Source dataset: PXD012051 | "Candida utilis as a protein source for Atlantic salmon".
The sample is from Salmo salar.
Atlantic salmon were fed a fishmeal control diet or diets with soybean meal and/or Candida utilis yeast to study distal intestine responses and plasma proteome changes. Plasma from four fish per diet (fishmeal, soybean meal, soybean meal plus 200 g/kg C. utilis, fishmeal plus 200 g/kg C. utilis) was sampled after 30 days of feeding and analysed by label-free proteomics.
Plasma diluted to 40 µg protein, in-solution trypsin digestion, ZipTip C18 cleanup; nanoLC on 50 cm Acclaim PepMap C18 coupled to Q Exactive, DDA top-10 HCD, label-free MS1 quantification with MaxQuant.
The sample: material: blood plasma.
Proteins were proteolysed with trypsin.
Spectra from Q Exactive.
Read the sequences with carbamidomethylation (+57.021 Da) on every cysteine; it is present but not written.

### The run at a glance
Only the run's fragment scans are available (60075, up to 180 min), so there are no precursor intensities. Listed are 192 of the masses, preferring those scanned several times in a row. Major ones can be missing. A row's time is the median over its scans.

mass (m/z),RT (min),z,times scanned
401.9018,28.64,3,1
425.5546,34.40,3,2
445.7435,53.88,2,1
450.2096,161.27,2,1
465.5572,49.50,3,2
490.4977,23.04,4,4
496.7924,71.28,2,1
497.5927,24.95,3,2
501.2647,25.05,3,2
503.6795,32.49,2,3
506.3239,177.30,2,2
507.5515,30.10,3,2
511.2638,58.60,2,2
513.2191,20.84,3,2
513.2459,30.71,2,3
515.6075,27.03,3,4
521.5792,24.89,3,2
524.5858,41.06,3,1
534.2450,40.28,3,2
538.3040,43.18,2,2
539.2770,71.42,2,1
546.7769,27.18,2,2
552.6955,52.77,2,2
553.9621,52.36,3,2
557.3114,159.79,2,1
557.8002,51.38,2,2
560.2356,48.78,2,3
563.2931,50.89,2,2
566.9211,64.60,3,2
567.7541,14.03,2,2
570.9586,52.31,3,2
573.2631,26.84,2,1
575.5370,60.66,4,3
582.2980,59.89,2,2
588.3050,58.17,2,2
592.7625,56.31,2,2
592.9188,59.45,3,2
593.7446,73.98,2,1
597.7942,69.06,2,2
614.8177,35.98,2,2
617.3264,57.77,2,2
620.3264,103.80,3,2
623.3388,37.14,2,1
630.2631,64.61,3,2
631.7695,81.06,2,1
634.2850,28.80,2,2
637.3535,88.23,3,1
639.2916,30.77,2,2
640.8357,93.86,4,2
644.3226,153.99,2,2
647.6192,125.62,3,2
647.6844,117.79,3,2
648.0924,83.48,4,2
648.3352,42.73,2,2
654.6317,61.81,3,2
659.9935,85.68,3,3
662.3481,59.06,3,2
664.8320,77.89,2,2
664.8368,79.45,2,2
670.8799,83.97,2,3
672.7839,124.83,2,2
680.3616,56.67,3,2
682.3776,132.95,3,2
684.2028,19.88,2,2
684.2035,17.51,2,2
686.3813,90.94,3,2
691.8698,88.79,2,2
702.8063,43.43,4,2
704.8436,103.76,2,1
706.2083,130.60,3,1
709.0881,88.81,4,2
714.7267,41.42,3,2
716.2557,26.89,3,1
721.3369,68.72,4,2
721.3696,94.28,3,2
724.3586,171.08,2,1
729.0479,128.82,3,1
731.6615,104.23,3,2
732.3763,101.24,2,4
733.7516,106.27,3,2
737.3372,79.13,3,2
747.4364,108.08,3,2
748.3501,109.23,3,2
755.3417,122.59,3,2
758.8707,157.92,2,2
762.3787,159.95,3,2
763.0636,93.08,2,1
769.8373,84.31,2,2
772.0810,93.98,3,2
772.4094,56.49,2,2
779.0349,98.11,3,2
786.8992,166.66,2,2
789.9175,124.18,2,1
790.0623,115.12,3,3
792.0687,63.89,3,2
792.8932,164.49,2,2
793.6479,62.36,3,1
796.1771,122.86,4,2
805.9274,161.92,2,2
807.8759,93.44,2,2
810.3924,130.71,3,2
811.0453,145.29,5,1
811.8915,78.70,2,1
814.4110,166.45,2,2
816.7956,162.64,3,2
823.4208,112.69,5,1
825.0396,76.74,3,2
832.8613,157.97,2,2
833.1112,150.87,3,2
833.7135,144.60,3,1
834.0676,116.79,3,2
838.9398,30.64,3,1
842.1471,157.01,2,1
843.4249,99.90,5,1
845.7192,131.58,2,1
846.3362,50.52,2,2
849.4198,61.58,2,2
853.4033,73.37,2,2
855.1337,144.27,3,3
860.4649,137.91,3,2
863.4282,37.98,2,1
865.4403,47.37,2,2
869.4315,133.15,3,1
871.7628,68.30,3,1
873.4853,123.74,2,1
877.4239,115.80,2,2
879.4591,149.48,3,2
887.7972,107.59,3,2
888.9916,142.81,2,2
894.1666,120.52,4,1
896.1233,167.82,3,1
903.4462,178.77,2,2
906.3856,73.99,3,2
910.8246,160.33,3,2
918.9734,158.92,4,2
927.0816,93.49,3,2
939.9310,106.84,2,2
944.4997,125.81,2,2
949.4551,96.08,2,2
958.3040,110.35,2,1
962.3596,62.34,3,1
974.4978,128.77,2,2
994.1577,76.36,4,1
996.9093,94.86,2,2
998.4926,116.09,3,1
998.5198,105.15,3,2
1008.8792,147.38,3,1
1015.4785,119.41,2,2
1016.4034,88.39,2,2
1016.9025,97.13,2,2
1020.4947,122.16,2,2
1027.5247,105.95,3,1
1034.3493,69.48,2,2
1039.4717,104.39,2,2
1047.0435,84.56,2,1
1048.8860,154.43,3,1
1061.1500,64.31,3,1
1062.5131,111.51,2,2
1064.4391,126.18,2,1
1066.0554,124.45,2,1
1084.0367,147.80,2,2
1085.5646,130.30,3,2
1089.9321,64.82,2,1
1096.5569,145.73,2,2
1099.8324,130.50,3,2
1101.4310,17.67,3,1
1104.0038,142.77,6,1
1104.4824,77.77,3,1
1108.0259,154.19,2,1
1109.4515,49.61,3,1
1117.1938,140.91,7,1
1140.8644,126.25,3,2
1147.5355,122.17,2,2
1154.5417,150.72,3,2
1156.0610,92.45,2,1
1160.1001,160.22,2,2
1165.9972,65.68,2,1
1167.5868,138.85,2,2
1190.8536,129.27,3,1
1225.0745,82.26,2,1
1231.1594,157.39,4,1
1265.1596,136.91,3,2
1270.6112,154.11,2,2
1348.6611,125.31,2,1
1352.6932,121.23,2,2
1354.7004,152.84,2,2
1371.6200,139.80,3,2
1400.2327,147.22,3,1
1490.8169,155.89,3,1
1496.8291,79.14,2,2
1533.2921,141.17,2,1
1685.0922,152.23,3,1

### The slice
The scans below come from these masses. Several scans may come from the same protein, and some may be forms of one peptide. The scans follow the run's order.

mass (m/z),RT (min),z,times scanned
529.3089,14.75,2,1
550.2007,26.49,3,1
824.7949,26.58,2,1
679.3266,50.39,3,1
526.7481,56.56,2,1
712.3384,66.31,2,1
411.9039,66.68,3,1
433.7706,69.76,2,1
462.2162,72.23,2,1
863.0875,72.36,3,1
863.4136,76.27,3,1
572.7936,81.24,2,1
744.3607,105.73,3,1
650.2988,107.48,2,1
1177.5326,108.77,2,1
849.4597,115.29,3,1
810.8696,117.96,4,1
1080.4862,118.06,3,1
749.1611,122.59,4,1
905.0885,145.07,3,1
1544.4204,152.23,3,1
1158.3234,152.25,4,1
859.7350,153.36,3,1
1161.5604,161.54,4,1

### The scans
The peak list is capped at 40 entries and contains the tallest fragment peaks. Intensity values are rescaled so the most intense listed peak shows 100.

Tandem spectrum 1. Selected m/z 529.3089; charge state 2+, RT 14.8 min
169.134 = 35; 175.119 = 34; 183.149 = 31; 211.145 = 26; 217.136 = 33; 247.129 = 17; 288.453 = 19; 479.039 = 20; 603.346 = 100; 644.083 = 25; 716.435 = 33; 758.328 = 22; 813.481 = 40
Match: KDPIVITDR selected as M+1
How sure: strong, 95%
Protein: Xin actin-binding repeat-containing protein 2-like isoform X1 (LOC106574559, A0A1S3MSC9)
Fragment ions:
169.134 = 35 [none]; 175.119 = 34 [y1+]; 183.149 = 31 [int PI-CO]; 211.145 = 26 [int PI]; 217.136 = 33 [none]; 247.129 = 17 [none]; 288.453 = 19 [none]; 479.039 = 20 [none]; 603.346 = 100 [y5+]; 644.083 = 25 [none]; 716.435 = 33 [y6+]; 758.328 = 22 [none]; 813.481 = 40 [y7+]

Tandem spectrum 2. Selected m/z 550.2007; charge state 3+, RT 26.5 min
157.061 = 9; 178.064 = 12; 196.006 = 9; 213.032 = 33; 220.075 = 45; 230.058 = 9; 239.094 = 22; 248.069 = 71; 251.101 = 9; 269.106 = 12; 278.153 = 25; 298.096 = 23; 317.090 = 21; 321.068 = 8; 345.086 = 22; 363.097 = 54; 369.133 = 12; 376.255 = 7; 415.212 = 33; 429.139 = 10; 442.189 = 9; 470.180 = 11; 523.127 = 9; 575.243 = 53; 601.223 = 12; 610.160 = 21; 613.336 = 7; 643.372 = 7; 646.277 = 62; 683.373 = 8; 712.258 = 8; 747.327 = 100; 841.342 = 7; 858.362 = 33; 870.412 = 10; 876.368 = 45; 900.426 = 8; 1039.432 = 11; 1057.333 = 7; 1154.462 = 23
Match: SCCSDYETACHMK
How sure: very strong, 99%
Protein: Vitronectin (LOC106581031, A0A1S3NSE7)
Fragment ions:
157.061 = 9 [none]; 178.064 = 12 [none]; 196.006 = 9 [none]; 213.032 = 33 [none]; 220.075 = 45 [a2+]; 230.058 = 9 [b2-H2O+]; 239.094 = 22 [none]; 248.069 = 71 [b2+]; 251.101 = 9 [none]; 269.106 = 12 [int HM]; 278.153 = 25 [y2+]; 298.096 = 23 [int CH]; 317.090 = 21 [none]; 321.068 = 8 [int CC]; 345.086 = 22 [int CSD-H2O]; 363.097 = 54 [int CSD]; 369.133 = 12 [int ACH]; 376.255 = 7 [none]; 415.212 = 33 [y3+]; 429.139 = 10 [int CHM]; 442.189 = 9 [none]; 470.180 = 11 [int TACH]; 523.127 = 9 [int CCSD]; 575.243 = 53 [y4+]; 601.223 = 12 [none]; 610.160 = 21 [b5+]; 613.336 = 7 [none]; 643.372 = 7 [none]; 646.277 = 62 [y5+]; 683.373 = 8 [none]; 712.258 = 8 [none]; 747.327 = 100 [y6+]; 841.342 = 7 [none]; 858.362 = 33 [y7-H2O+]; 870.412 = 10 [none]; 876.368 = 45 [y7+]; 900.426 = 8 [none]; 1039.432 = 11 [y8+]; 1057.333 = 7 [none]; 1154.462 = 23 [y9+]

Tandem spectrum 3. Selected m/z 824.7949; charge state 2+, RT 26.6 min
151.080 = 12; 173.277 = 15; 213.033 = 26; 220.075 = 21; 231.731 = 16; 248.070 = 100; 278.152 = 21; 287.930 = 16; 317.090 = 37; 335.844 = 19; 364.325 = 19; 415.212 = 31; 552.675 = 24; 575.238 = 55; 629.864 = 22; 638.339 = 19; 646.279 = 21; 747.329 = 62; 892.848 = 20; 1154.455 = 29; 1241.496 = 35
The same neutral mass as scan 2, in a different charge state and at about the same time. The peaks in common include that scan's b2+, y2+, y3+, y4+, y5+, y6+ and y9+.
Match: SCCSDYETACHMK
How sure: very strong, 99%
Protein: Vitronectin (LOC106581031, A0A1S3NSE7)
Fragment ions:
151.080 = 12 [none]; 173.277 = 15 [none]; 213.033 = 26 [none]; 220.075 = 21 [a2+]; 231.731 = 16 [none]; 248.070 = 100 [b2+]; 278.152 = 21 [y2+]; 287.930 = 16 [none]; 317.090 = 37 [none]; 335.844 = 19 [none]; 364.325 = 19 [none]; 415.212 = 31 [y3+]; 552.675 = 24 [none]; 575.238 = 55 [y4+]; 629.864 = 22 [none]; 638.339 = 19 [none]; 646.279 = 21 [y5+]; 747.329 = 62 [y6+]; 892.848 = 20 [none]; 1154.455 = 29 [y9+]; 1241.496 = 35 [y10+]

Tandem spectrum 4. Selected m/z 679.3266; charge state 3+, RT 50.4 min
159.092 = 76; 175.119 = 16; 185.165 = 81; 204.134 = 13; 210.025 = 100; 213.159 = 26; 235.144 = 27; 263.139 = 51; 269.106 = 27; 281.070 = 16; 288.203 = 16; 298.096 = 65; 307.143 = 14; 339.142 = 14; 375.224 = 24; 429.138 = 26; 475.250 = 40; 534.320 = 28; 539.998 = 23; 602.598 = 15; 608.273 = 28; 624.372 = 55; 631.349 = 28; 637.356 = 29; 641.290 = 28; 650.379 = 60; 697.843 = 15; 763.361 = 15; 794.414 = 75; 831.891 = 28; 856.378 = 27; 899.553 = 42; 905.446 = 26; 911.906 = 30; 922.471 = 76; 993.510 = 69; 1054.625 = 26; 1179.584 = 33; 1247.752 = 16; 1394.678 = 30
Match: LVCHMTNWAQYRPSSGK selected as M+1
How sure: very strong, 99%
Protein: chitinase (LOC106565309, A0A1S3LA77)
Fragment ions:
159.092 = 76 [imm. W]; 175.119 = 16 [none]; 185.165 = 81 [a2+]; 204.134 = 13 [y2+]; 210.025 = 100 [none]; 213.159 = 26 [b2+]; 235.144 = 27 [none]; 263.139 = 51 [none]; 269.106 = 27 [int HM]; 281.070 = 16 [none]; 288.203 = 16 [none]; 298.096 = 65 [int CH]; 307.143 = 14 [none]; 339.142 = 14 [none]; 375.224 = 24 [none]; 429.138 = 26 [int CHM]; 475.250 = 40 [y5+]; 534.320 = 28 [none]; 539.998 = 23 [none]; 602.598 = 15 [none]; 608.273 = 28 [y15+++]; 624.372 = 55 [none]; 631.349 = 28 [y6+]; 637.356 = 29 [none]; 641.290 = 28 [b5+]; 650.379 = 60 [none]; 697.843 = 15 [y12++]; 763.361 = 15 [y13++]; 794.414 = 75 [y7+]; 831.891 = 28 [y14++]; 856.378 = 27 [b7+]; 899.553 = 42 [none]; 905.446 = 26 [y8-NH3+]; 911.906 = 30 [y15++]; 922.471 = 76 [y8+]; 993.510 = 69 [y9+]; 1054.625 = 26 [none]; 1179.584 = 33 [y10+]; 1247.752 = 16 [none]; 1394.678 = 30 [y12+]

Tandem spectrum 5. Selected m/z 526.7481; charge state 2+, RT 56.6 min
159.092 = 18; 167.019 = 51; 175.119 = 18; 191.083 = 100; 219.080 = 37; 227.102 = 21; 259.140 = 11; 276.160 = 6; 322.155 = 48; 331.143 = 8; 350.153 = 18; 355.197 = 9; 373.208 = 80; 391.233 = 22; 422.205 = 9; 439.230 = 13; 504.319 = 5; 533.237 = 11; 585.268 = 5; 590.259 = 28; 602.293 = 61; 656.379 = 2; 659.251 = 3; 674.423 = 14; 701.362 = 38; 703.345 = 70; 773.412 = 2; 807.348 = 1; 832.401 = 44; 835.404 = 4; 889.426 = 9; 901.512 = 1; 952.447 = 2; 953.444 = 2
Match: YWLGCPEK
How sure: very strong, 99%
Protein: Vitronectin (LOC106581031, A0A1S3NSE7)
Fragment ions:
159.092 = 18 [imm. W]; 167.019 = 51 [none]; 175.119 = 18 [none]; 191.083 = 100 [none]; 219.080 = 37 [none]; 227.102 = 21 [none]; 259.140 = 11 [none]; 276.160 = 6 [y2+]; 322.155 = 48 [a2+]; 331.143 = 8 [int LGC]; 350.153 = 18 [b2+]; 355.197 = 9 [y3-H2O+]; 373.208 = 80 [y3+]; 391.233 = 22 [none]; 422.205 = 9 [none]; 439.230 = 13 [none]; 504.319 = 5 [none]; 533.237 = 11 [y4+]; 585.268 = 5 [none]; 590.259 = 28 [y5+]; 602.293 = 61 [none]; 656.379 = 2 [none]; 659.251 = 3 [none]; 674.423 = 14 [none]; 701.362 = 38 [none]; 703.345 = 70 [y6+]; 773.412 = 2 [none]; 807.348 = 1 [none]; 832.401 = 44 [none]; 835.404 = 4 [none]; 889.426 = 9 [y7+]; 901.512 = 1 [none]; 952.447 = 2 [none]; 953.444 = 2 [none]

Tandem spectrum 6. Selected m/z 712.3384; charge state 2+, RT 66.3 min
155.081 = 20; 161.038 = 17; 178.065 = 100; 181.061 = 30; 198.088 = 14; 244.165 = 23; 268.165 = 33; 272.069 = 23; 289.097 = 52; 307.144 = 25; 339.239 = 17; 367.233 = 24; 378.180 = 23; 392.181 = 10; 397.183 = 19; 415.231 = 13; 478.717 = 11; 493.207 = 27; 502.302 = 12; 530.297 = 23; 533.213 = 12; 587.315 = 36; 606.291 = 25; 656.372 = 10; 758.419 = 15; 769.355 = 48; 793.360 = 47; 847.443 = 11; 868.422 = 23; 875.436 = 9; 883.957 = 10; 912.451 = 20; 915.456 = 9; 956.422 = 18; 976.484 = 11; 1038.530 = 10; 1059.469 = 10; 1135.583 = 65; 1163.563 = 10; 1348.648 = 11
Match: CQPGLVYIDACK
How sure: very strong, 99%
Protein: chitinase (LOC106565309, A0A1S3LA77)
Fragment ions:
155.081 = 20 [none]; 161.038 = 17 [none]; 178.065 = 100 [none]; 181.061 = 30 [none]; 198.088 = 14 [none]; 244.165 = 23 [none]; 268.165 = 33 [int PGL]; 272.069 = 23 [b2-NH3+]; 289.097 = 52 [b2+]; 307.144 = 25 [y2+]; 339.239 = 17 [none]; 367.233 = 24 [int PGLV]; 378.180 = 23 [y3+]; 392.181 = 10 [int YID]; 397.183 = 19 [none]; 415.231 = 13 [none]; 478.717 = 11 [none]; 493.207 = 27 [y4+]; 502.302 = 12 [none]; 530.297 = 23 [int PGLVY]; 533.213 = 12 [none]; 587.315 = 36 [none]; 606.291 = 25 [y5+]; 656.372 = 10 [none]; 758.419 = 15 [none]; 769.355 = 48 [y6+]; 793.360 = 47 [none]; 847.443 = 11 [none]; 868.422 = 23 [y7+]; 875.436 = 9 [none]; 883.957 = 10 [none]; 912.451 = 20 [none]; 915.456 = 9 [none]; 956.422 = 18 [none]; 976.484 = 11 [none]; 1038.530 = 10 [y9+]; 1059.469 = 10 [none]; 1135.583 = 65 [y10+]; 1163.563 = 10 [none]; 1348.648 = 11 [none]

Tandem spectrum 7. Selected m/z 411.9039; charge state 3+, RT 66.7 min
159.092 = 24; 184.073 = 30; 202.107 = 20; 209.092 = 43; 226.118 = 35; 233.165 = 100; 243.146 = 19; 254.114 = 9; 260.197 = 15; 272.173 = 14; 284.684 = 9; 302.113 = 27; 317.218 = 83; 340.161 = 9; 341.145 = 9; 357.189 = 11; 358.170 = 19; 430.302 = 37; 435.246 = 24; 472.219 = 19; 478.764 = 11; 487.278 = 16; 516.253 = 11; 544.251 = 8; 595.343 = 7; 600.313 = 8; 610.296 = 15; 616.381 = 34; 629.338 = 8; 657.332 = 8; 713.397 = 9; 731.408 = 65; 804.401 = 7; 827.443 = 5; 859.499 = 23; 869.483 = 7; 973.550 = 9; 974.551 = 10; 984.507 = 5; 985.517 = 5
Match: FINKDWIGIK
How sure: very strong, 99%
Protein: Vitronectin (LOC106581031, A0A1S3NSE7)
Fragment ions:
159.092 = 24 [imm. W]; 184.073 = 30 [none]; 202.107 = 20 [none]; 209.092 = 43 [none]; 226.118 = 35 [none]; 233.165 = 100 [a2+]; 243.146 = 19 [b2-H2O+]; 254.114 = 9 [none]; 260.197 = 15 [y2+]; 272.173 = 14 [none]; 284.684 = 9 [none]; 302.113 = 27 [int DW]; 317.218 = 83 [y3+]; 340.161 = 9 [none]; 341.145 = 9 [none]; 357.189 = 11 [b3-H2O+]; 358.170 = 19 [int NKD]; 430.302 = 37 [y4+]; 435.246 = 24 [none]; 472.219 = 19 [int DWIG]; 478.764 = 11 [y8-NH3++]; 487.278 = 16 [y8++]; 516.253 = 11 [none]; 544.251 = 8 [int NKDW]; 595.343 = 7 [none]; 600.313 = 8 [b5-H2O+]; 610.296 = 15 [none]; 616.381 = 34 [y5+]; 629.338 = 8 [none]; 657.332 = 8 [none]; 713.397 = 9 [y6-H2O+]; 731.408 = 65 [y6+]; 804.401 = 7 [b6+]; 827.443 = 5 [none]; 859.499 = 23 [y7+]; 869.483 = 7 [none]; 973.550 = 9 [y8+]; 974.551 = 10 [y8+ isotope]; 984.507 = 5 [none]; 985.517 = 5 [none]

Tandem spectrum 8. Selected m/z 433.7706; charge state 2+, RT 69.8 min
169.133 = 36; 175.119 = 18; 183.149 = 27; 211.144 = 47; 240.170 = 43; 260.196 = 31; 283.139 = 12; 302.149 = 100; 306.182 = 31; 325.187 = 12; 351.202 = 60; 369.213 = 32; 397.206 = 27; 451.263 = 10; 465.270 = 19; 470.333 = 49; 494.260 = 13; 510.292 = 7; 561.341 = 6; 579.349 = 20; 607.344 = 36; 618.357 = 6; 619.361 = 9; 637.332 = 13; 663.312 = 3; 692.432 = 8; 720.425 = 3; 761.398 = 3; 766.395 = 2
Match: EGIPLPIK
How sure: strong, 85%
Protein: Large ribosomal subunit protein uL11 (RM11, B5XBZ9)
Fragment ions:
169.133 = 36 [none]; 175.119 = 18 [none]; 183.149 = 27 [none]; 211.144 = 47 [none]; 240.170 = 43 [none]; 260.196 = 31 [y2+]; 283.139 = 12 [none]; 302.149 = 100 [none]; 306.182 = 31 [none]; 325.187 = 12 [none]; 351.202 = 60 [none]; 369.213 = 32 [a4+]; 397.206 = 27 [b4+]; 451.263 = 10 [none]; 465.270 = 19 [none]; 470.333 = 49 [y4+]; 494.260 = 13 [none]; 510.292 = 7 [b5+]; 561.341 = 6 [none]; 579.349 = 20 [a6+]; 607.344 = 36 [b6+]; 618.357 = 6 [none]; 619.361 = 9 [none]; 637.332 = 13 [none]; 663.312 = 3 [none]; 692.432 = 8 [a7+]; 720.425 = 3 [b7+]; 761.398 = 3 [none]; 766.395 = 2 [none]

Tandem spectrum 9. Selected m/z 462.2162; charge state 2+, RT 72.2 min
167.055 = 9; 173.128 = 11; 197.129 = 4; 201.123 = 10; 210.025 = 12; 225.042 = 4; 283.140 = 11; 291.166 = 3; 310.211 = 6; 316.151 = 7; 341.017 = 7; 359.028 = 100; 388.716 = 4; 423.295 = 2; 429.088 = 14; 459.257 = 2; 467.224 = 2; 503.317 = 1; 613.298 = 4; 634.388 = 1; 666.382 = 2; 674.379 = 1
Match: no peptide assigned

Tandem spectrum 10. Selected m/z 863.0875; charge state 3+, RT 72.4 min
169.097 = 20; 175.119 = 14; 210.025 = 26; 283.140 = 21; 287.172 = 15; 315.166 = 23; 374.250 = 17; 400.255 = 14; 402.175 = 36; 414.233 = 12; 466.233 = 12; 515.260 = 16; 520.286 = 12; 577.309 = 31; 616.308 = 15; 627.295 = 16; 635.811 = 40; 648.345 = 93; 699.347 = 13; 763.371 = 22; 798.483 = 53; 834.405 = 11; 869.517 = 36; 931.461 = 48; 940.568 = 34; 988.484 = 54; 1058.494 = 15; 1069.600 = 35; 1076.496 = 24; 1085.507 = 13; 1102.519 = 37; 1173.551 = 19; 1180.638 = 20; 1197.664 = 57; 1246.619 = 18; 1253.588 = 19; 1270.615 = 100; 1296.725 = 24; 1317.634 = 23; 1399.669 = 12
Match: TYHLTTSNTGLGAPANGPADAGPFTR
How sure: very strong, 99%
Protein: chitinase (LOC106565309, A0A1S3LA77)
Fragment ions:
169.097 = 20 [int AP]; 175.119 = 14 [y1+]; 210.025 = 26 [none]; 283.140 = 21 [int PAN]; 287.172 = 15 [none]; 315.166 = 23 [none]; 374.250 = 17 [none]; 400.255 = 14 [none]; 402.175 = 36 [b3+]; 414.233 = 12 [none]; 466.233 = 12 [y9++]; 515.260 = 16 [b4+]; 520.286 = 12 [y4+]; 577.309 = 31 [y5+]; 616.308 = 15 [b5+]; 627.295 = 16 [y13-NH3++]; 635.811 = 40 [y13++]; 648.345 = 93 [y6+]; 699.347 = 13 [b6-H2O+]; 763.371 = 22 [y7+]; 798.483 = 53 [none]; 834.405 = 11 [y8+]; 869.517 = 36 [none]; 931.461 = 48 [y9+]; 940.568 = 34 [none]; 988.484 = 54 [y10+]; 1058.494 = 15 [b10-H2O+]; 1069.600 = 35 [none]; 1076.496 = 24 [b10+]; 1085.507 = 13 [y11-NH3+]; 1102.519 = 37 [y11+]; 1173.551 = 19 [y12+]; 1180.638 = 20 [none]; 1197.664 = 57 [none]; 1246.619 = 18 [b12+]; 1253.588 = 19 [y13-NH3+]; 1270.615 = 100 [y13+]; 1296.725 = 24 [none]; 1317.634 = 23 [b13+]; 1399.669 = 12 [none]
Another precursor seems to contribute: IGSGLVQEAAPLVDKAR (2+), giving b4+ 315.166, y3+ 374.250, y7+ 798.483, y8+ 869.517, y10+ 1069.600, y12+ 1296.725

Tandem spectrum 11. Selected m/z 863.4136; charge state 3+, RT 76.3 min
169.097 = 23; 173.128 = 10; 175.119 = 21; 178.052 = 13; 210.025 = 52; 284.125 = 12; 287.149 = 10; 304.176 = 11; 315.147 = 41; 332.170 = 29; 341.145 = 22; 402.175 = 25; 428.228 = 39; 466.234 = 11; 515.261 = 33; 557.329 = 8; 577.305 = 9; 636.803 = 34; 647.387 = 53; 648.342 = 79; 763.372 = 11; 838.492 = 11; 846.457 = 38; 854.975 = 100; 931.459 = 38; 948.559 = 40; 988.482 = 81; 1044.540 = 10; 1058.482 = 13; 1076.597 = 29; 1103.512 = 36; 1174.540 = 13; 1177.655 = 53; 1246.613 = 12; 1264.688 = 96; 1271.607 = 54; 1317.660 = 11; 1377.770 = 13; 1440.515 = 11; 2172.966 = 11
Relative to scan 10, the neutral mass is about 0.98 Da heavier. Recurring here: scan 10's b13+, y1+, y5+, y6+, y7+, y9+, y9++ and y10+. Moved by the same mass: that scan's y11+ to 1103.512, y12+ to 1174.540, y13+ to 1271.607.
Match: TYHLTTSNTGLGAPAN[Deamidated]GPADAGPFTR
How sure: strong, 90%
Protein: chitinase (LOC106565309, A0A1S3LA77)
Fragment ions:
169.097 = 23 [none]; 173.128 = 10 [none]; 175.119 = 21 [y1+]; 178.052 = 13 [none]; 210.025 = 52 [none]; 284.125 = 12 [int PAN[Deamidated]]; 287.149 = 10 [none]; 304.176 = 11 [none]; 315.147 = 41 [none]; 332.170 = 29 [none]; 341.145 = 22 [int PAN[Deamidated]G]; 402.175 = 25 [b3+]; 428.228 = 39 [none]; 466.234 = 11 [y9++]; 515.261 = 33 [b4+]; 557.329 = 8 [none]; 577.305 = 9 [y5+]; 636.803 = 34 [none]; 647.387 = 53 [none]; 648.342 = 79 [y6+]; 763.372 = 11 [y7+]; 838.492 = 11 [none]; 846.457 = 38 [none]; 854.975 = 100 [none]; 931.459 = 38 [y9+]; 948.559 = 40 [none]; 988.482 = 81 [y10+]; 1044.540 = 10 [none]; 1058.482 = 13 [b10-H2O+]; 1076.597 = 29 [none]; 1103.512 = 36 [y11+]; 1174.540 = 13 [y12+]; 1177.655 = 53 [none]; 1246.613 = 12 [b12+]; 1264.688 = 96 [none]; 1271.607 = 54 [y13+]; 1317.660 = 11 [b13+]; 1377.770 = 13 [none]; 1440.515 = 11 [none]; 2172.966 = 11 [none]

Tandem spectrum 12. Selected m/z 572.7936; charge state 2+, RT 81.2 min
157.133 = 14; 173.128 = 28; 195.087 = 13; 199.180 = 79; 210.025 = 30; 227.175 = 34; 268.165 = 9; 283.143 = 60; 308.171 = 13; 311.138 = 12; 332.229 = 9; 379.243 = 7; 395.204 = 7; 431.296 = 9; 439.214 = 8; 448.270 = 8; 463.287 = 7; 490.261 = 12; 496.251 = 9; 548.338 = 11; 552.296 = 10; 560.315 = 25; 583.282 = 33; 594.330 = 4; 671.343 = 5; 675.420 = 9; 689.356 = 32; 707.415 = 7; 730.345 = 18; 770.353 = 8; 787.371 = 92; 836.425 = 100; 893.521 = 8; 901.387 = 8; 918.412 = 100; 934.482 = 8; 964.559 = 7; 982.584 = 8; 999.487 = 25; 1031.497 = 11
Match: LLMGFSTYGR
How sure: very strong, 99%
Protein: chitinase (LOC106565309, A0A1S3LA77)
Fragment ions:
157.133 = 14 [none]; 173.128 = 28 [none]; 195.087 = 13 [none]; 199.180 = 79 [a2+]; 210.025 = 30 [none]; 227.175 = 34 [b2+]; 268.165 = 9 [none]; 283.143 = 60 [y5-H2O++]; 308.171 = 13 [none]; 311.138 = 12 [none]; 332.229 = 9 [none]; 379.243 = 7 [none]; 395.204 = 7 [y3+]; 431.296 = 9 [none]; 439.214 = 8 [none]; 448.270 = 8 [none]; 463.287 = 7 [none]; 490.261 = 12 [none]; 496.251 = 9 [y4+]; 548.338 = 11 [none]; 552.296 = 10 [none]; 560.315 = 25 [none]; 583.282 = 33 [y5+]; 594.330 = 4 [none]; 671.343 = 5 [none]; 675.420 = 9 [none]; 689.356 = 32 [none]; 707.415 = 7 [none]; 730.345 = 18 [y6+]; 770.353 = 8 [y7-NH3+]; 787.371 = 92 [y7+]; 836.425 = 100 [none]; 893.521 = 8 [none]; 901.387 = 8 [y8-NH3+]; 918.412 = 100 [y8+]; 934.482 = 8 [none]; 964.559 = 7 [none]; 982.584 = 8 [none]; 999.487 = 25 [none]; 1031.497 = 11 [y9+]

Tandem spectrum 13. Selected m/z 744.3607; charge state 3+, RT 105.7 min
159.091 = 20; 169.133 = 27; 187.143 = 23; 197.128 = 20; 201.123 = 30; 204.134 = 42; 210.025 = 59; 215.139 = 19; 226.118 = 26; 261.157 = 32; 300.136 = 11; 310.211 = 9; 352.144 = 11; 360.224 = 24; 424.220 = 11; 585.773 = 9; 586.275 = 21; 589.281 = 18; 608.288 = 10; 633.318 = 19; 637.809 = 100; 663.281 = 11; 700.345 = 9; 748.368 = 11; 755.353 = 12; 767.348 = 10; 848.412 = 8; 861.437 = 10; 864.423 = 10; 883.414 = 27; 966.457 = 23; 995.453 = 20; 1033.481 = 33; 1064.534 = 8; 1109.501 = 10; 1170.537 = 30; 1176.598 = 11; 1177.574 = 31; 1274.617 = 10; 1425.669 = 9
Match: MPAGFGMIAALHGDLDTGDGVGK selected as M+1
How sure: strong, 90%
Protein: Nidogen-1 isoform X1 (nid1a, A0ABM3DHB9)
Fragment ions:
159.091 = 20 [none]; 169.133 = 27 [none]; 187.143 = 23 [none]; 197.128 = 20 [none]; 201.123 = 30 [none]; 204.134 = 42 [y2+]; 210.025 = 59 [none]; 215.139 = 19 [none]; 226.118 = 26 [int PAG]; 261.157 = 32 [none]; 300.136 = 11 [b3+]; 310.211 = 9 [none]; 352.144 = 11 [none]; 360.224 = 24 [y4+]; 424.220 = 11 [none]; 585.773 = 9 [y12++]; 586.275 = 21 [y12++ isotope]; 589.281 = 18 [none]; 608.288 = 10 [none]; 633.318 = 19 [y7+]; 637.809 = 100 [none]; 663.281 = 11 [none]; 700.345 = 9 [y22+++]; 748.368 = 11 [none]; 755.353 = 12 [none]; 767.348 = 10 [none]; 848.412 = 8 [none]; 861.437 = 10 [y9+]; 864.423 = 10 [none]; 883.414 = 27 [none]; 966.457 = 23 [none]; 995.453 = 20 [none]; 1033.481 = 33 [y11+]; 1064.534 = 8 [none]; 1109.501 = 10 [none]; 1170.537 = 30 [y12+]; 1176.598 = 11 [none]; 1177.574 = 31 [none]; 1274.617 = 10 [none]; 1425.669 = 9 [none]

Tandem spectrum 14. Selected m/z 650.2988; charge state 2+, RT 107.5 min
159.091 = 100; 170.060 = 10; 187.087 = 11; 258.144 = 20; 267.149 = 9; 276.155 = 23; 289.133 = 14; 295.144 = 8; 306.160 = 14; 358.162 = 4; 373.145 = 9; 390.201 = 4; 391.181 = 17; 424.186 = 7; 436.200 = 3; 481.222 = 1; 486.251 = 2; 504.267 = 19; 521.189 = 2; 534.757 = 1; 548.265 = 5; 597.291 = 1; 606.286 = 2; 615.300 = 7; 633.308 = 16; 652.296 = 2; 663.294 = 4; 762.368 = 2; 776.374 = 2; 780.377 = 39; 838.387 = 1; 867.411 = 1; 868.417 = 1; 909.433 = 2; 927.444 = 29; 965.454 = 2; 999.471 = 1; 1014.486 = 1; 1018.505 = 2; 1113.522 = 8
Match: GEWFFELDEK
How sure: very strong, 99%
Protein: Vitronectin (LOC106581031, A0A1S3NSE7)
Fragment ions:
159.091 = 100 [imm. W]; 170.060 = 10 [none]; 187.087 = 11 [none]; 258.144 = 20 [y2-H2O+]; 267.149 = 9 [int FF-CO]; 276.155 = 23 [y2+]; 289.133 = 14 [none]; 295.144 = 8 [int FF]; 306.160 = 14 [none]; 358.162 = 4 [int ELD]; 373.145 = 9 [b3+]; 390.201 = 4 [int FEL]; 391.181 = 17 [y3+]; 424.186 = 7 [int FFE]; 436.200 = 3 [none]; 481.222 = 1 [int WFF]; 486.251 = 2 [y4-H2O+]; 504.267 = 19 [y4+]; 521.189 = 2 [none]; 534.757 = 1 [none]; 548.265 = 5 [y8-H2O++]; 597.291 = 1 [none]; 606.286 = 2 [none]; 615.300 = 7 [y5-H2O+]; 633.308 = 16 [y5+]; 652.296 = 2 [none]; 663.294 = 4 [none]; 762.368 = 2 [y6-H2O+]; 776.374 = 2 [none]; 780.377 = 39 [y6+]; 838.387 = 1 [none]; 867.411 = 1 [none]; 868.417 = 1 [none]; 909.433 = 2 [y7-H2O+]; 927.444 = 29 [y7+]; 965.454 = 2 [none]; 999.471 = 1 [none]; 1014.486 = 1 [none]; 1018.505 = 2 [none]; 1113.522 = 8 [y8+]

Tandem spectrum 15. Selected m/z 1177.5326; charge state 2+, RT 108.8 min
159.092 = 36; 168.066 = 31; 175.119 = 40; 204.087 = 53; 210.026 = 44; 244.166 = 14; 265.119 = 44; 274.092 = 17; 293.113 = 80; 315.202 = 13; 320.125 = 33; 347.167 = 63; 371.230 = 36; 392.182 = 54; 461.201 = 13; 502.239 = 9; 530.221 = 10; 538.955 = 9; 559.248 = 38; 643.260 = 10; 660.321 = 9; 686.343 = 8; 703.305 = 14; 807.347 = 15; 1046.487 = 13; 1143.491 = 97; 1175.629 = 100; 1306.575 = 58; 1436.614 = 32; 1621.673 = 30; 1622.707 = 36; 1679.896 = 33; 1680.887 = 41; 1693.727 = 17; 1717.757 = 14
Match: FDGLNLAWEYPTQNGSPDGDR selected as M+2
How sure: strong, 90%
Protein: chitinase (LOC106565309, A0A1S3LA77)
Fragment ions:
159.092 = 36 [imm. W]; 168.066 = 31 [none]; 175.119 = 40 [y1+]; 204.087 = 53 [none]; 210.026 = 44 [none]; 244.166 = 14 [none]; 265.119 = 44 [none]; 274.092 = 17 [none]; 293.113 = 80 [none]; 315.202 = 13 [none]; 320.125 = 33 [b3+]; 347.167 = 63 [y3+]; 371.230 = 36 [none]; 392.182 = 54 [none]; 461.201 = 13 [none]; 502.239 = 9 [none]; 530.221 = 10 [b5-NH3+]; 538.955 = 9 [none]; 559.248 = 38 [y5+]; 643.260 = 10 [none]; 660.321 = 9 [none]; 686.343 = 8 [none]; 703.305 = 14 [y7+]; 807.347 = 15 [none]; 1046.487 = 13 [b9+]; 1143.491 = 97 [y11+]; 1175.629 = 100 [none]; 1306.575 = 58 [y12+]; 1436.614 = 32 [none]; 1621.673 = 30 [y14+]; 1622.707 = 36 [none]; 1679.896 = 33 [none]; 1680.887 = 41 [none]; 1693.727 = 17 [none]; 1717.757 = 14 [none]

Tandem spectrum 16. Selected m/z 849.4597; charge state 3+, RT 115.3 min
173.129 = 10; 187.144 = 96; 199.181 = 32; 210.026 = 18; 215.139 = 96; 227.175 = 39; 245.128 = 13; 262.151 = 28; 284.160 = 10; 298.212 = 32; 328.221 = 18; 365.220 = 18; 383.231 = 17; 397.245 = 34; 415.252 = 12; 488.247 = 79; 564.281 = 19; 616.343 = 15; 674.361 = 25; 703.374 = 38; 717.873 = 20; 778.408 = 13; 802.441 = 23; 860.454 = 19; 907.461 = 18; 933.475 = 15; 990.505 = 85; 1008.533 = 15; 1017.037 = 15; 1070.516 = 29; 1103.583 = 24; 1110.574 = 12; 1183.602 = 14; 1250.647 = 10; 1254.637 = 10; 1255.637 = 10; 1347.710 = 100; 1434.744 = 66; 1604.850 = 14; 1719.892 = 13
Match: TLLSVGGTVNGLSPFIGMVSKPESR
How sure: very strong, 99%
Protein: chitinase (LOC106565309, A0A1S3LA77)
Fragment ions:
173.129 = 10 [none]; 187.144 = 96 [a2+]; 199.181 = 32 [int LL-CO]; 210.026 = 18 [none]; 215.139 = 96 [b2+]; 227.175 = 39 [int LL]; 245.128 = 13 [y2-NH3+]; 262.151 = 28 [y2+]; 284.160 = 10 [none]; 298.212 = 32 [none]; 328.221 = 18 [b3+]; 365.220 = 18 [none]; 383.231 = 17 [none]; 397.245 = 34 [b4-H2O+]; 415.252 = 12 [b4+]; 488.247 = 79 [y4+]; 564.281 = 19 [none]; 616.343 = 15 [y5+]; 674.361 = 25 [y12++]; 703.374 = 38 [y6+]; 717.873 = 20 [y13++]; 778.408 = 13 [none]; 802.441 = 23 [y7+]; 860.454 = 19 [none]; 907.461 = 18 [none]; 933.475 = 15 [y8+]; 990.505 = 85 [y9+]; 1008.533 = 15 [none]; 1017.037 = 15 [y20++]; 1070.516 = 29 [none]; 1103.583 = 24 [y10+]; 1110.574 = 12 [none]; 1183.602 = 14 [none]; 1250.647 = 10 [y11+]; 1254.637 = 10 [none]; 1255.637 = 10 [none]; 1347.710 = 100 [y12+]; 1434.744 = 66 [y13+]; 1604.850 = 14 [y15+]; 1719.892 = 13 [none]

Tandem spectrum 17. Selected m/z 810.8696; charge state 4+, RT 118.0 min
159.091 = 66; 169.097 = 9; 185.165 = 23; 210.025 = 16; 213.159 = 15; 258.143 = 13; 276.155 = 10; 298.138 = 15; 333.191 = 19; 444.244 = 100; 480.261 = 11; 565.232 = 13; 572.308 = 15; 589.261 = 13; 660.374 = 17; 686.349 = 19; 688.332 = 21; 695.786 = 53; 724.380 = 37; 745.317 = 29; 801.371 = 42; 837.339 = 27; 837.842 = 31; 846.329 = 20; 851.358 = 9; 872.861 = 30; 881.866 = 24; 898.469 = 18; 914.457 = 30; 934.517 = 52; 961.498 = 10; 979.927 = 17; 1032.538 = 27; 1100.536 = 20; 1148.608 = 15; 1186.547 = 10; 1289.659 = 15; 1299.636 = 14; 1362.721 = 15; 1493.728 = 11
Match: SSHDSVTHYDFNVDSAITYWLDNGAPAEK selected as M+1
How sure: strong, 90%
Protein: chitinase (LOC106565309, A0A1S3LA77)
Fragment ions:
159.091 = 66 [imm. W]; 169.097 = 9 [int AP]; 185.165 = 23 [none]; 210.025 = 16 [none]; 213.159 = 15 [none]; 258.143 = 13 [y5++]; 276.155 = 10 [y2+]; 298.138 = 15 [int PAE]; 333.191 = 19 [none]; 444.244 = 100 [y4+]; 480.261 = 11 [none]; 565.232 = 13 [b10++]; 572.308 = 15 [y6+]; 589.261 = 13 [none]; 660.374 = 17 [none]; 686.349 = 19 [y7+]; 688.332 = 21 [none]; 695.786 = 53 [b12++]; 724.380 = 37 [none]; 745.317 = 29 [b13++]; 801.371 = 42 [y8+]; 837.339 = 27 [b15-H2O++]; 837.842 = 31 [b15-NH3++]; 846.329 = 20 [none]; 851.358 = 9 [b8+]; 872.861 = 30 [b16-H2O++]; 881.866 = 24 [b16++]; 898.469 = 18 [none]; 914.457 = 30 [y9+]; 934.517 = 52 [none]; 961.498 = 10 [none]; 979.927 = 17 [b18-H2O++]; 1032.538 = 27 [none]; 1100.536 = 20 [y10+]; 1148.608 = 15 [none]; 1186.547 = 10 [y21-NH3++]; 1289.659 = 15 [none]; 1299.636 = 14 [none]; 1362.721 = 15 [none]; 1493.728 = 11 [none]

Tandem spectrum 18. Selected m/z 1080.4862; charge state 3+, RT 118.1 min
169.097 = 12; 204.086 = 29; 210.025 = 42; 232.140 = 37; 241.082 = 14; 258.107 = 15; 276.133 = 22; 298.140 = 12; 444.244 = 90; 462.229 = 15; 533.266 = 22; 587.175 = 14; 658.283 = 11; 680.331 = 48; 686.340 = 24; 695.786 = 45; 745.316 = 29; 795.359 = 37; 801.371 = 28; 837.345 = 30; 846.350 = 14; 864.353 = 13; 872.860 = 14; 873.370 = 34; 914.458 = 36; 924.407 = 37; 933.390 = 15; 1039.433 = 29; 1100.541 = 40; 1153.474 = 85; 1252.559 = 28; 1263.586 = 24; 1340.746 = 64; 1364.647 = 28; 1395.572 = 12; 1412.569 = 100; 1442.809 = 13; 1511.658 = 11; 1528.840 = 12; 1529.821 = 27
Match: SSHDSVTHYDFNVDSAITYWLDNGAPAEK
How sure: strong, 90%
Protein: chitinase (LOC106565309, A0A1S3LA77)
Fragment ions:
169.097 = 12 [none]; 204.086 = 29 [none]; 210.025 = 42 [none]; 232.140 = 37 [none]; 241.082 = 14 [none]; 258.107 = 15 [none]; 276.133 = 22 [none]; 298.140 = 12 [int PAE]; 444.244 = 90 [y4+]; 462.229 = 15 [none]; 533.266 = 22 [none]; 587.175 = 14 [none]; 658.283 = 11 [none]; 680.331 = 48 [none]; 686.340 = 24 [y7+]; 695.786 = 45 [b12++]; 745.316 = 29 [b13++]; 795.359 = 37 [none]; 801.371 = 28 [y8+]; 837.345 = 30 [b15-H2O++]; 846.350 = 14 [b15++]; 864.353 = 13 [none]; 872.860 = 14 [b16-H2O++]; 873.370 = 34 [none]; 914.458 = 36 [y9+]; 924.407 = 37 [none]; 933.390 = 15 [none]; 1039.433 = 29 [none]; 1100.541 = 40 [y10+]; 1153.474 = 85 [none]; 1252.559 = 28 [none]; 1263.586 = 24 [y11+]; 1340.746 = 64 [none]; 1364.647 = 28 [y12+]; 1395.572 = 12 [none]; 1412.569 = 100 [none]; 1442.809 = 13 [none]; 1511.658 = 11 [none]; 1528.840 = 12 [none]; 1529.821 = 27 [none]

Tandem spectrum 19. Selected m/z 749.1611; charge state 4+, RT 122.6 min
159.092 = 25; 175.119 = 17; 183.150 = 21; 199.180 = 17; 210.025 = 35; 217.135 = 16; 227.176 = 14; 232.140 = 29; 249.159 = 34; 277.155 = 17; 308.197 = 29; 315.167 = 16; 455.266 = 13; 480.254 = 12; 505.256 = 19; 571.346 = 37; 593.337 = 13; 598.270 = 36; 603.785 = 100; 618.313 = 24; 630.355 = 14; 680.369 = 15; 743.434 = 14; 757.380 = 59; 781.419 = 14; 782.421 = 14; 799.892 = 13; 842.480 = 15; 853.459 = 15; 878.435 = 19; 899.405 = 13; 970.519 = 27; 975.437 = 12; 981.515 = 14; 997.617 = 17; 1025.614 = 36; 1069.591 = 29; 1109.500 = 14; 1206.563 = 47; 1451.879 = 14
Match: LYITPRPLAPPLFPPLPPLWDHNDGR selected as M+1
How sure: strong, 90%
Protein: Vitronectin (LOC106581031, A0A1S3NSE7)
Fragment ions:
159.092 = 25 [imm. W]; 175.119 = 17 [y1+]; 183.150 = 21 [none]; 199.180 = 17 [none]; 210.025 = 35 [none]; 217.135 = 16 [none]; 227.176 = 14 [none]; 232.140 = 29 [y2+]; 249.159 = 34 [a2+]; 277.155 = 17 [b2+]; 308.197 = 29 [int PPL]; 315.167 = 16 [none]; 455.266 = 13 [int PPLF]; 480.254 = 12 [none]; 505.256 = 19 [y13+++]; 571.346 = 37 [none]; 593.337 = 13 [none]; 598.270 = 36 [y5+]; 603.785 = 100 [y10++]; 618.313 = 24 [none]; 630.355 = 14 [none]; 680.369 = 15 [none]; 743.434 = 14 [none]; 757.380 = 59 [y13++]; 781.419 = 14 [none]; 782.421 = 14 [none]; 799.892 = 13 [none]; 842.480 = 15 [none]; 853.459 = 15 [none]; 878.435 = 19 [none]; 899.405 = 13 [none]; 970.519 = 27 [none]; 975.437 = 12 [none]; 981.515 = 14 [none]; 997.617 = 17 [a9+]; 1025.614 = 36 [b9+]; 1069.591 = 29 [none]; 1109.500 = 14 [none]; 1206.563 = 47 [y10+]; 1451.879 = 14 [none]

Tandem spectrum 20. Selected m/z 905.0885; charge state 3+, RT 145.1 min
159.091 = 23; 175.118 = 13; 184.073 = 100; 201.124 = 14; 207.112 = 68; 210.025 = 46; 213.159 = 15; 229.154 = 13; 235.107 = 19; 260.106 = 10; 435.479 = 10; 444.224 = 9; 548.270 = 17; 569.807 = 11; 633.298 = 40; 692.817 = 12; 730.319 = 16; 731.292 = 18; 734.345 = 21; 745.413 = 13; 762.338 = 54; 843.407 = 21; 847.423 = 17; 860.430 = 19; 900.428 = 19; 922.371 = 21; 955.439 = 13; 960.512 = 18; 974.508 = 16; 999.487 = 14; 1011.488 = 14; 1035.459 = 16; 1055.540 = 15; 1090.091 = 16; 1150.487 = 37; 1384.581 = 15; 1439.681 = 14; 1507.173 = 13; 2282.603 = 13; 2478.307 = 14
Match: IVPSPDWFLGVDSFDLCEGDQWK selected as M+3
How sure: strong, 90%
Protein: Spondin-2 (SPON2, B5X2X5)
Fragment ions:
159.091 = 23 [imm. W]; 175.118 = 13 [none]; 184.073 = 100 [none]; 201.124 = 14 [none]; 207.112 = 68 [none]; 210.025 = 46 [none]; 213.159 = 15 [b2+]; 229.154 = 13 [none]; 235.107 = 19 [none]; 260.106 = 10 [none]; 435.479 = 10 [none]; 444.224 = 9 [y3-NH3+]; 548.270 = 17 [none]; 569.807 = 11 [none]; 633.298 = 40 [y5+]; 692.817 = 12 [none]; 730.319 = 16 [int PSPDWF]; 731.292 = 18 [none]; 734.345 = 21 [none]; 745.413 = 13 [none]; 762.338 = 54 [y6+]; 843.407 = 21 [none]; 847.423 = 17 [none]; 860.430 = 19 [none]; 900.428 = 19 [none]; 922.371 = 21 [y7+]; 955.439 = 13 [none]; 960.512 = 18 [none]; 974.508 = 16 [none]; 999.487 = 14 [none]; 1011.488 = 14 [none]; 1035.459 = 16 [y8+]; 1055.540 = 15 [b9+]; 1090.091 = 16 [none]; 1150.487 = 37 [y9+]; 1384.581 = 15 [y11+]; 1439.681 = 14 [none]; 1507.173 = 13 [none]; 2282.603 = 13 [none]; 2478.307 = 14 [none]

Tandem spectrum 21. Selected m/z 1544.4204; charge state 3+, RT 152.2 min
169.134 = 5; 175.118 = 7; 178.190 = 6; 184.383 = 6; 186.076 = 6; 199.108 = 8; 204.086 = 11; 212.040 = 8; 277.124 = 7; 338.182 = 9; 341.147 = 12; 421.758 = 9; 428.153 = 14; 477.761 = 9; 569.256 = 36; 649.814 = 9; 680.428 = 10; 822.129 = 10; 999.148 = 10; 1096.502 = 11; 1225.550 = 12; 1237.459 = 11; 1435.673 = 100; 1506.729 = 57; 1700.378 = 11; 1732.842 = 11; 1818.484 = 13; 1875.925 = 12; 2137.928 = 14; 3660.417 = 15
Match: FTPENIDPFLCTHVIYSLATINSFNQVAPIEWNDETLYR selected as M+3
How sure: very weak, 35%
Other candidates: FTPENIDPFLCTHVIYSLATINSFN[Deamidated]QVAPIEWNDETLYR selected as M+2 - very weak, 10%; FTPENIDPFLCTHVIYSLATIN[Deamidated]SFNQVAPIEWNDETLYR selected as M+2 - very weak, 10%; FTPEN[Deamidated]IDPFLCTHVIYSLATINSFNQVAPIEWNDETLYR selected as M+2 - very weak, 10%
Protein: chitinase (LOC106565309, A0A1S3LA77), if the peptide is right
Fragment ions under the best match:
169.134 = 5 [none]; 175.118 = 7 [y1+]; 178.190 = 6 [none]; 184.383 = 6 [none]; 186.076 = 6 [none]; 199.108 = 8 [int TP]; 204.086 = 11 [none]; 212.040 = 8 [none]; 277.124 = 7 [none]; 338.182 = 9 [y2+]; 341.147 = 12 [int PEN]; 421.758 = 9 [none]; 428.153 = 14 [none]; 477.761 = 9 [none]; 569.256 = 36 [int PENID]; 649.814 = 9 [none]; 680.428 = 10 [none]; 822.129 = 10 [none]; 999.148 = 10 [none]; 1096.502 = 11 [y8+]; 1225.550 = 12 [y9+]; 1237.459 = 11 [none]; 1435.673 = 100 [b12+]; 1506.729 = 57 [y12+]; 1700.378 = 11 [none]; 1732.842 = 11 [none]; 1818.484 = 13 [none]; 1875.925 = 12 [none]; 2137.928 = 14 [none]; 3660.417 = 15 [none]

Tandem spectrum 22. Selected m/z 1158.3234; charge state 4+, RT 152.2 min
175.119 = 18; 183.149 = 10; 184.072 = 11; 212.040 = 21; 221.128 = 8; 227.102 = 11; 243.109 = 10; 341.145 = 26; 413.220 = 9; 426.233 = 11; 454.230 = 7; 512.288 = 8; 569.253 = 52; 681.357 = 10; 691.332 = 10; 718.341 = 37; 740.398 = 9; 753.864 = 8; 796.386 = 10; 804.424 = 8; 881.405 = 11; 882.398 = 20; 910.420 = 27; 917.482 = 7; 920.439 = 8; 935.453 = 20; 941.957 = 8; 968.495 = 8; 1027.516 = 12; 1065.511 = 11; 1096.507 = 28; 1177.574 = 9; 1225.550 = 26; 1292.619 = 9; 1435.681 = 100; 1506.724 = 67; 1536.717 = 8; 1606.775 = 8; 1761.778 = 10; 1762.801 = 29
Match: FTPENIDPFLCTHVIYSLATINSFNQVAPIEWNDETLYR selected as M+2
How sure: weak, 50%
Protein: chitinase (LOC106565309, A0A1S3LA77), if the peptide is right
Fragment ions:
175.119 = 18 [y1+]; 183.149 = 10 [none]; 184.072 = 11 [none]; 212.040 = 21 [none]; 221.128 = 8 [a2+]; 227.102 = 11 [int PE]; 243.109 = 10 [int NQ]; 341.145 = 26 [int PEN]; 413.220 = 9 [none]; 426.233 = 11 [none]; 454.230 = 7 [int PENI]; 512.288 = 8 [none]; 569.253 = 52 [int PENID]; 681.357 = 10 [y5+]; 691.332 = 10 [none]; 718.341 = 37 [y11++]; 740.398 = 9 [none]; 753.864 = 8 [y12++]; 796.386 = 10 [y6+]; 804.424 = 8 [none]; 881.405 = 11 [none]; 882.398 = 20 [none]; 910.420 = 27 [y7+]; 917.482 = 7 [none]; 920.439 = 8 [none]; 935.453 = 20 [none]; 941.957 = 8 [none]; 968.495 = 8 [none]; 1027.516 = 12 [none]; 1065.511 = 11 [none]; 1096.507 = 28 [y8+]; 1177.574 = 9 [none]; 1225.550 = 26 [y9+]; 1292.619 = 9 [none]; 1435.681 = 100 [none]; 1506.724 = 67 [y12+]; 1536.717 = 8 [none]; 1606.775 = 8 [none]; 1761.778 = 10 [none]; 1762.801 = 29 [none]

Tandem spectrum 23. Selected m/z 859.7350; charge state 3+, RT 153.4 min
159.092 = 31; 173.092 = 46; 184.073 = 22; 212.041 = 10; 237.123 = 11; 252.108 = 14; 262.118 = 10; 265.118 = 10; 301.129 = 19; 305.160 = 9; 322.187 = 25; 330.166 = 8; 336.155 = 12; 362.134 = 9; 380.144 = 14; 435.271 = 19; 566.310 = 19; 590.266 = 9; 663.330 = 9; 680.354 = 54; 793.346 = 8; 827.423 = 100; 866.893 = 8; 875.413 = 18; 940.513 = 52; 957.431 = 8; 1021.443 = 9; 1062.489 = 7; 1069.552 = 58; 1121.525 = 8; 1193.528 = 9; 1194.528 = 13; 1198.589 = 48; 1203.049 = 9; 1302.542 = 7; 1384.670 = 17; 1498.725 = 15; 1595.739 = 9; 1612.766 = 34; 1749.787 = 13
Match: TAYTDIYHNNWEELFNMLFR
How sure: very strong, 99%
Protein: Vitronectin (LOC106581031, A0A1S3NSE7)
Fragment ions:
159.092 = 31 [imm. W]; 173.092 = 46 [b2+]; 184.073 = 22 [none]; 212.041 = 10 [none]; 237.123 = 11 [int YT-CO]; 252.108 = 14 [int HN]; 262.118 = 10 [int FN]; 265.118 = 10 [int YT]; 301.129 = 19 [int YH]; 305.160 = 9 [y2-NH3+]; 322.187 = 25 [y2+]; 330.166 = 8 [int TDI]; 336.155 = 12 [b3+]; 362.134 = 9 [int YTD-H2O]; 380.144 = 14 [int YTD]; 435.271 = 19 [y3+]; 566.310 = 19 [y4+]; 590.266 = 9 [none]; 663.330 = 9 [y5-NH3+]; 680.354 = 54 [y5+]; 793.346 = 8 [none]; 827.423 = 100 [y6+]; 866.893 = 8 [b14-H2O++]; 875.413 = 18 [y13++]; 940.513 = 52 [y7+]; 957.431 = 8 [none]; 1021.443 = 9 [none]; 1062.489 = 7 [y16-NH3++]; 1069.552 = 58 [y8+]; 1121.525 = 8 [y17++]; 1193.528 = 9 [b10+]; 1194.528 = 13 [y18-NH3++]; 1198.589 = 48 [y9+]; 1203.049 = 9 [y18++]; 1302.542 = 7 [none]; 1384.670 = 17 [y10+]; 1498.725 = 15 [y11+]; 1595.739 = 9 [y12-NH3+]; 1612.766 = 34 [y12+]; 1749.787 = 13 [y13+]

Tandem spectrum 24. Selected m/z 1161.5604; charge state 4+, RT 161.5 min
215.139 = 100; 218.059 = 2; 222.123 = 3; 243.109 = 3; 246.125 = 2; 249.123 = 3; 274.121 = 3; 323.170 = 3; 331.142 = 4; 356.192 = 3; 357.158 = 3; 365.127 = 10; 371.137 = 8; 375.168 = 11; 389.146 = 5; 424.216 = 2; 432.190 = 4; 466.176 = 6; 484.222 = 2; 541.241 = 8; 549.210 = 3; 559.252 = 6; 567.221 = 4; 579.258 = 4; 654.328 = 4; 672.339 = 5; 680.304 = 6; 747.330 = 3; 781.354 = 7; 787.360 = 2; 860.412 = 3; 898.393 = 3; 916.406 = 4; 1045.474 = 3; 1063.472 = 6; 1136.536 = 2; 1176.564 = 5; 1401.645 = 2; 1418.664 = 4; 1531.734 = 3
Match: unidentified

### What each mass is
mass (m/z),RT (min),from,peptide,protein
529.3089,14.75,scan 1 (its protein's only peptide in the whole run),KDPIVITDR selected as M+1,Xin actin-binding repeat-containing protein 2-like isoform X1 (A0A1S3MSC9) (rests on one peptide)
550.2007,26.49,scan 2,SCCSDYETACHMK,Vitronectin (A0A1S3NSE7)
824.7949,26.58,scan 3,SCCSDYETACHMK,Vitronectin (A0A1S3NSE7)
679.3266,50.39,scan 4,LVCHMTNWAQYRPSSGK selected as M+1,chitinase (A0A1S3LA77)
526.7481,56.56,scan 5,YWLGCPEK,Vitronectin (A0A1S3NSE7)
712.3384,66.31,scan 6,CQPGLVYIDACK,chitinase (A0A1S3LA77)
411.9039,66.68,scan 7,FINKDWIGIK,Vitronectin (A0A1S3NSE7)
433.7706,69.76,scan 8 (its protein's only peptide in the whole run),EGIPLPIK,RM11 (rests on one peptide)
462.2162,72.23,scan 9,unassigned,-
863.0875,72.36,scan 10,TYHLTTSNTGLGAPANGPADAGPFTR,chitinase (A0A1S3LA77)
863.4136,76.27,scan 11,TYHLTTSNTGLGAPAN[Deamidated]GPADAGPFTR,chitinase (A0A1S3LA77)
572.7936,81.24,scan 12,LLMGFSTYGR,chitinase (A0A1S3LA77)
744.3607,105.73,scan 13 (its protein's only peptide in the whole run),MPAGFGMIAALHGDLDTGDGVGK selected as M+1,nid1a (rests on one peptide)
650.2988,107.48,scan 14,GEWFFELDEK,Vitronectin (A0A1S3NSE7)
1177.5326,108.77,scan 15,FDGLNLAWEYPTQNGSPDGDR selected as M+2,chitinase (A0A1S3LA77)
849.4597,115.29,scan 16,TLLSVGGTVNGLSPFIGMVSKPESR,chitinase (A0A1S3LA77)
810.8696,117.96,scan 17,SSHDSVTHYDFNVDSAITYWLDNGAPAEK selected as M+1,chitinase (A0A1S3LA77)
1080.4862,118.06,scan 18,SSHDSVTHYDFNVDSAITYWLDNGAPAEK,chitinase (A0A1S3LA77)
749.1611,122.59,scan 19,LYITPRPLAPPLFPPLPPLWDHNDGR selected as M+1,Vitronectin (A0A1S3NSE7)
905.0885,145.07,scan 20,IVPSPDWFLGVDSFDLCEGDQWK selected as M+3,SPON2
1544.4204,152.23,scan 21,FTPENIDPFLCTHVIYSLATINSFNQVAPIEWNDETLYR selected as M+3 (only a guess),"chitinase (A0A1S3LA77), if the peptide is right"
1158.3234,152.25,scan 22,FTPENIDPFLCTHVIYSLATINSFNQVAPIEWNDETLYR selected as M+2 (only a guess),"chitinase (A0A1S3LA77), if the peptide is right"
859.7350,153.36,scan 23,TAYTDIYHNNWEELFNMLFR,Vitronectin (A0A1S3NSE7)
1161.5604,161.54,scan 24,unassigned,-

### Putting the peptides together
- Scans 2, 3, 5, 7, 14, 19 and 23: 6 peptides of Vitronectin (LOC106581031, A0A1S3NSE7). These scans cover residues 47-59, 262-271, 391-410, 421-430, 441-466 and 666-673 of its 680 residues.
- Scans 4, 6, 10, 11, 12, 15, 16, 17 and 18: 7 peptides of chitinase (LOC106565309, A0A1S3LA77). These scans cover residues 24-40, 93-117, 133-153, 232-296 and 439-450 of its 455 residues. Scans 21 and 22 may belong here too.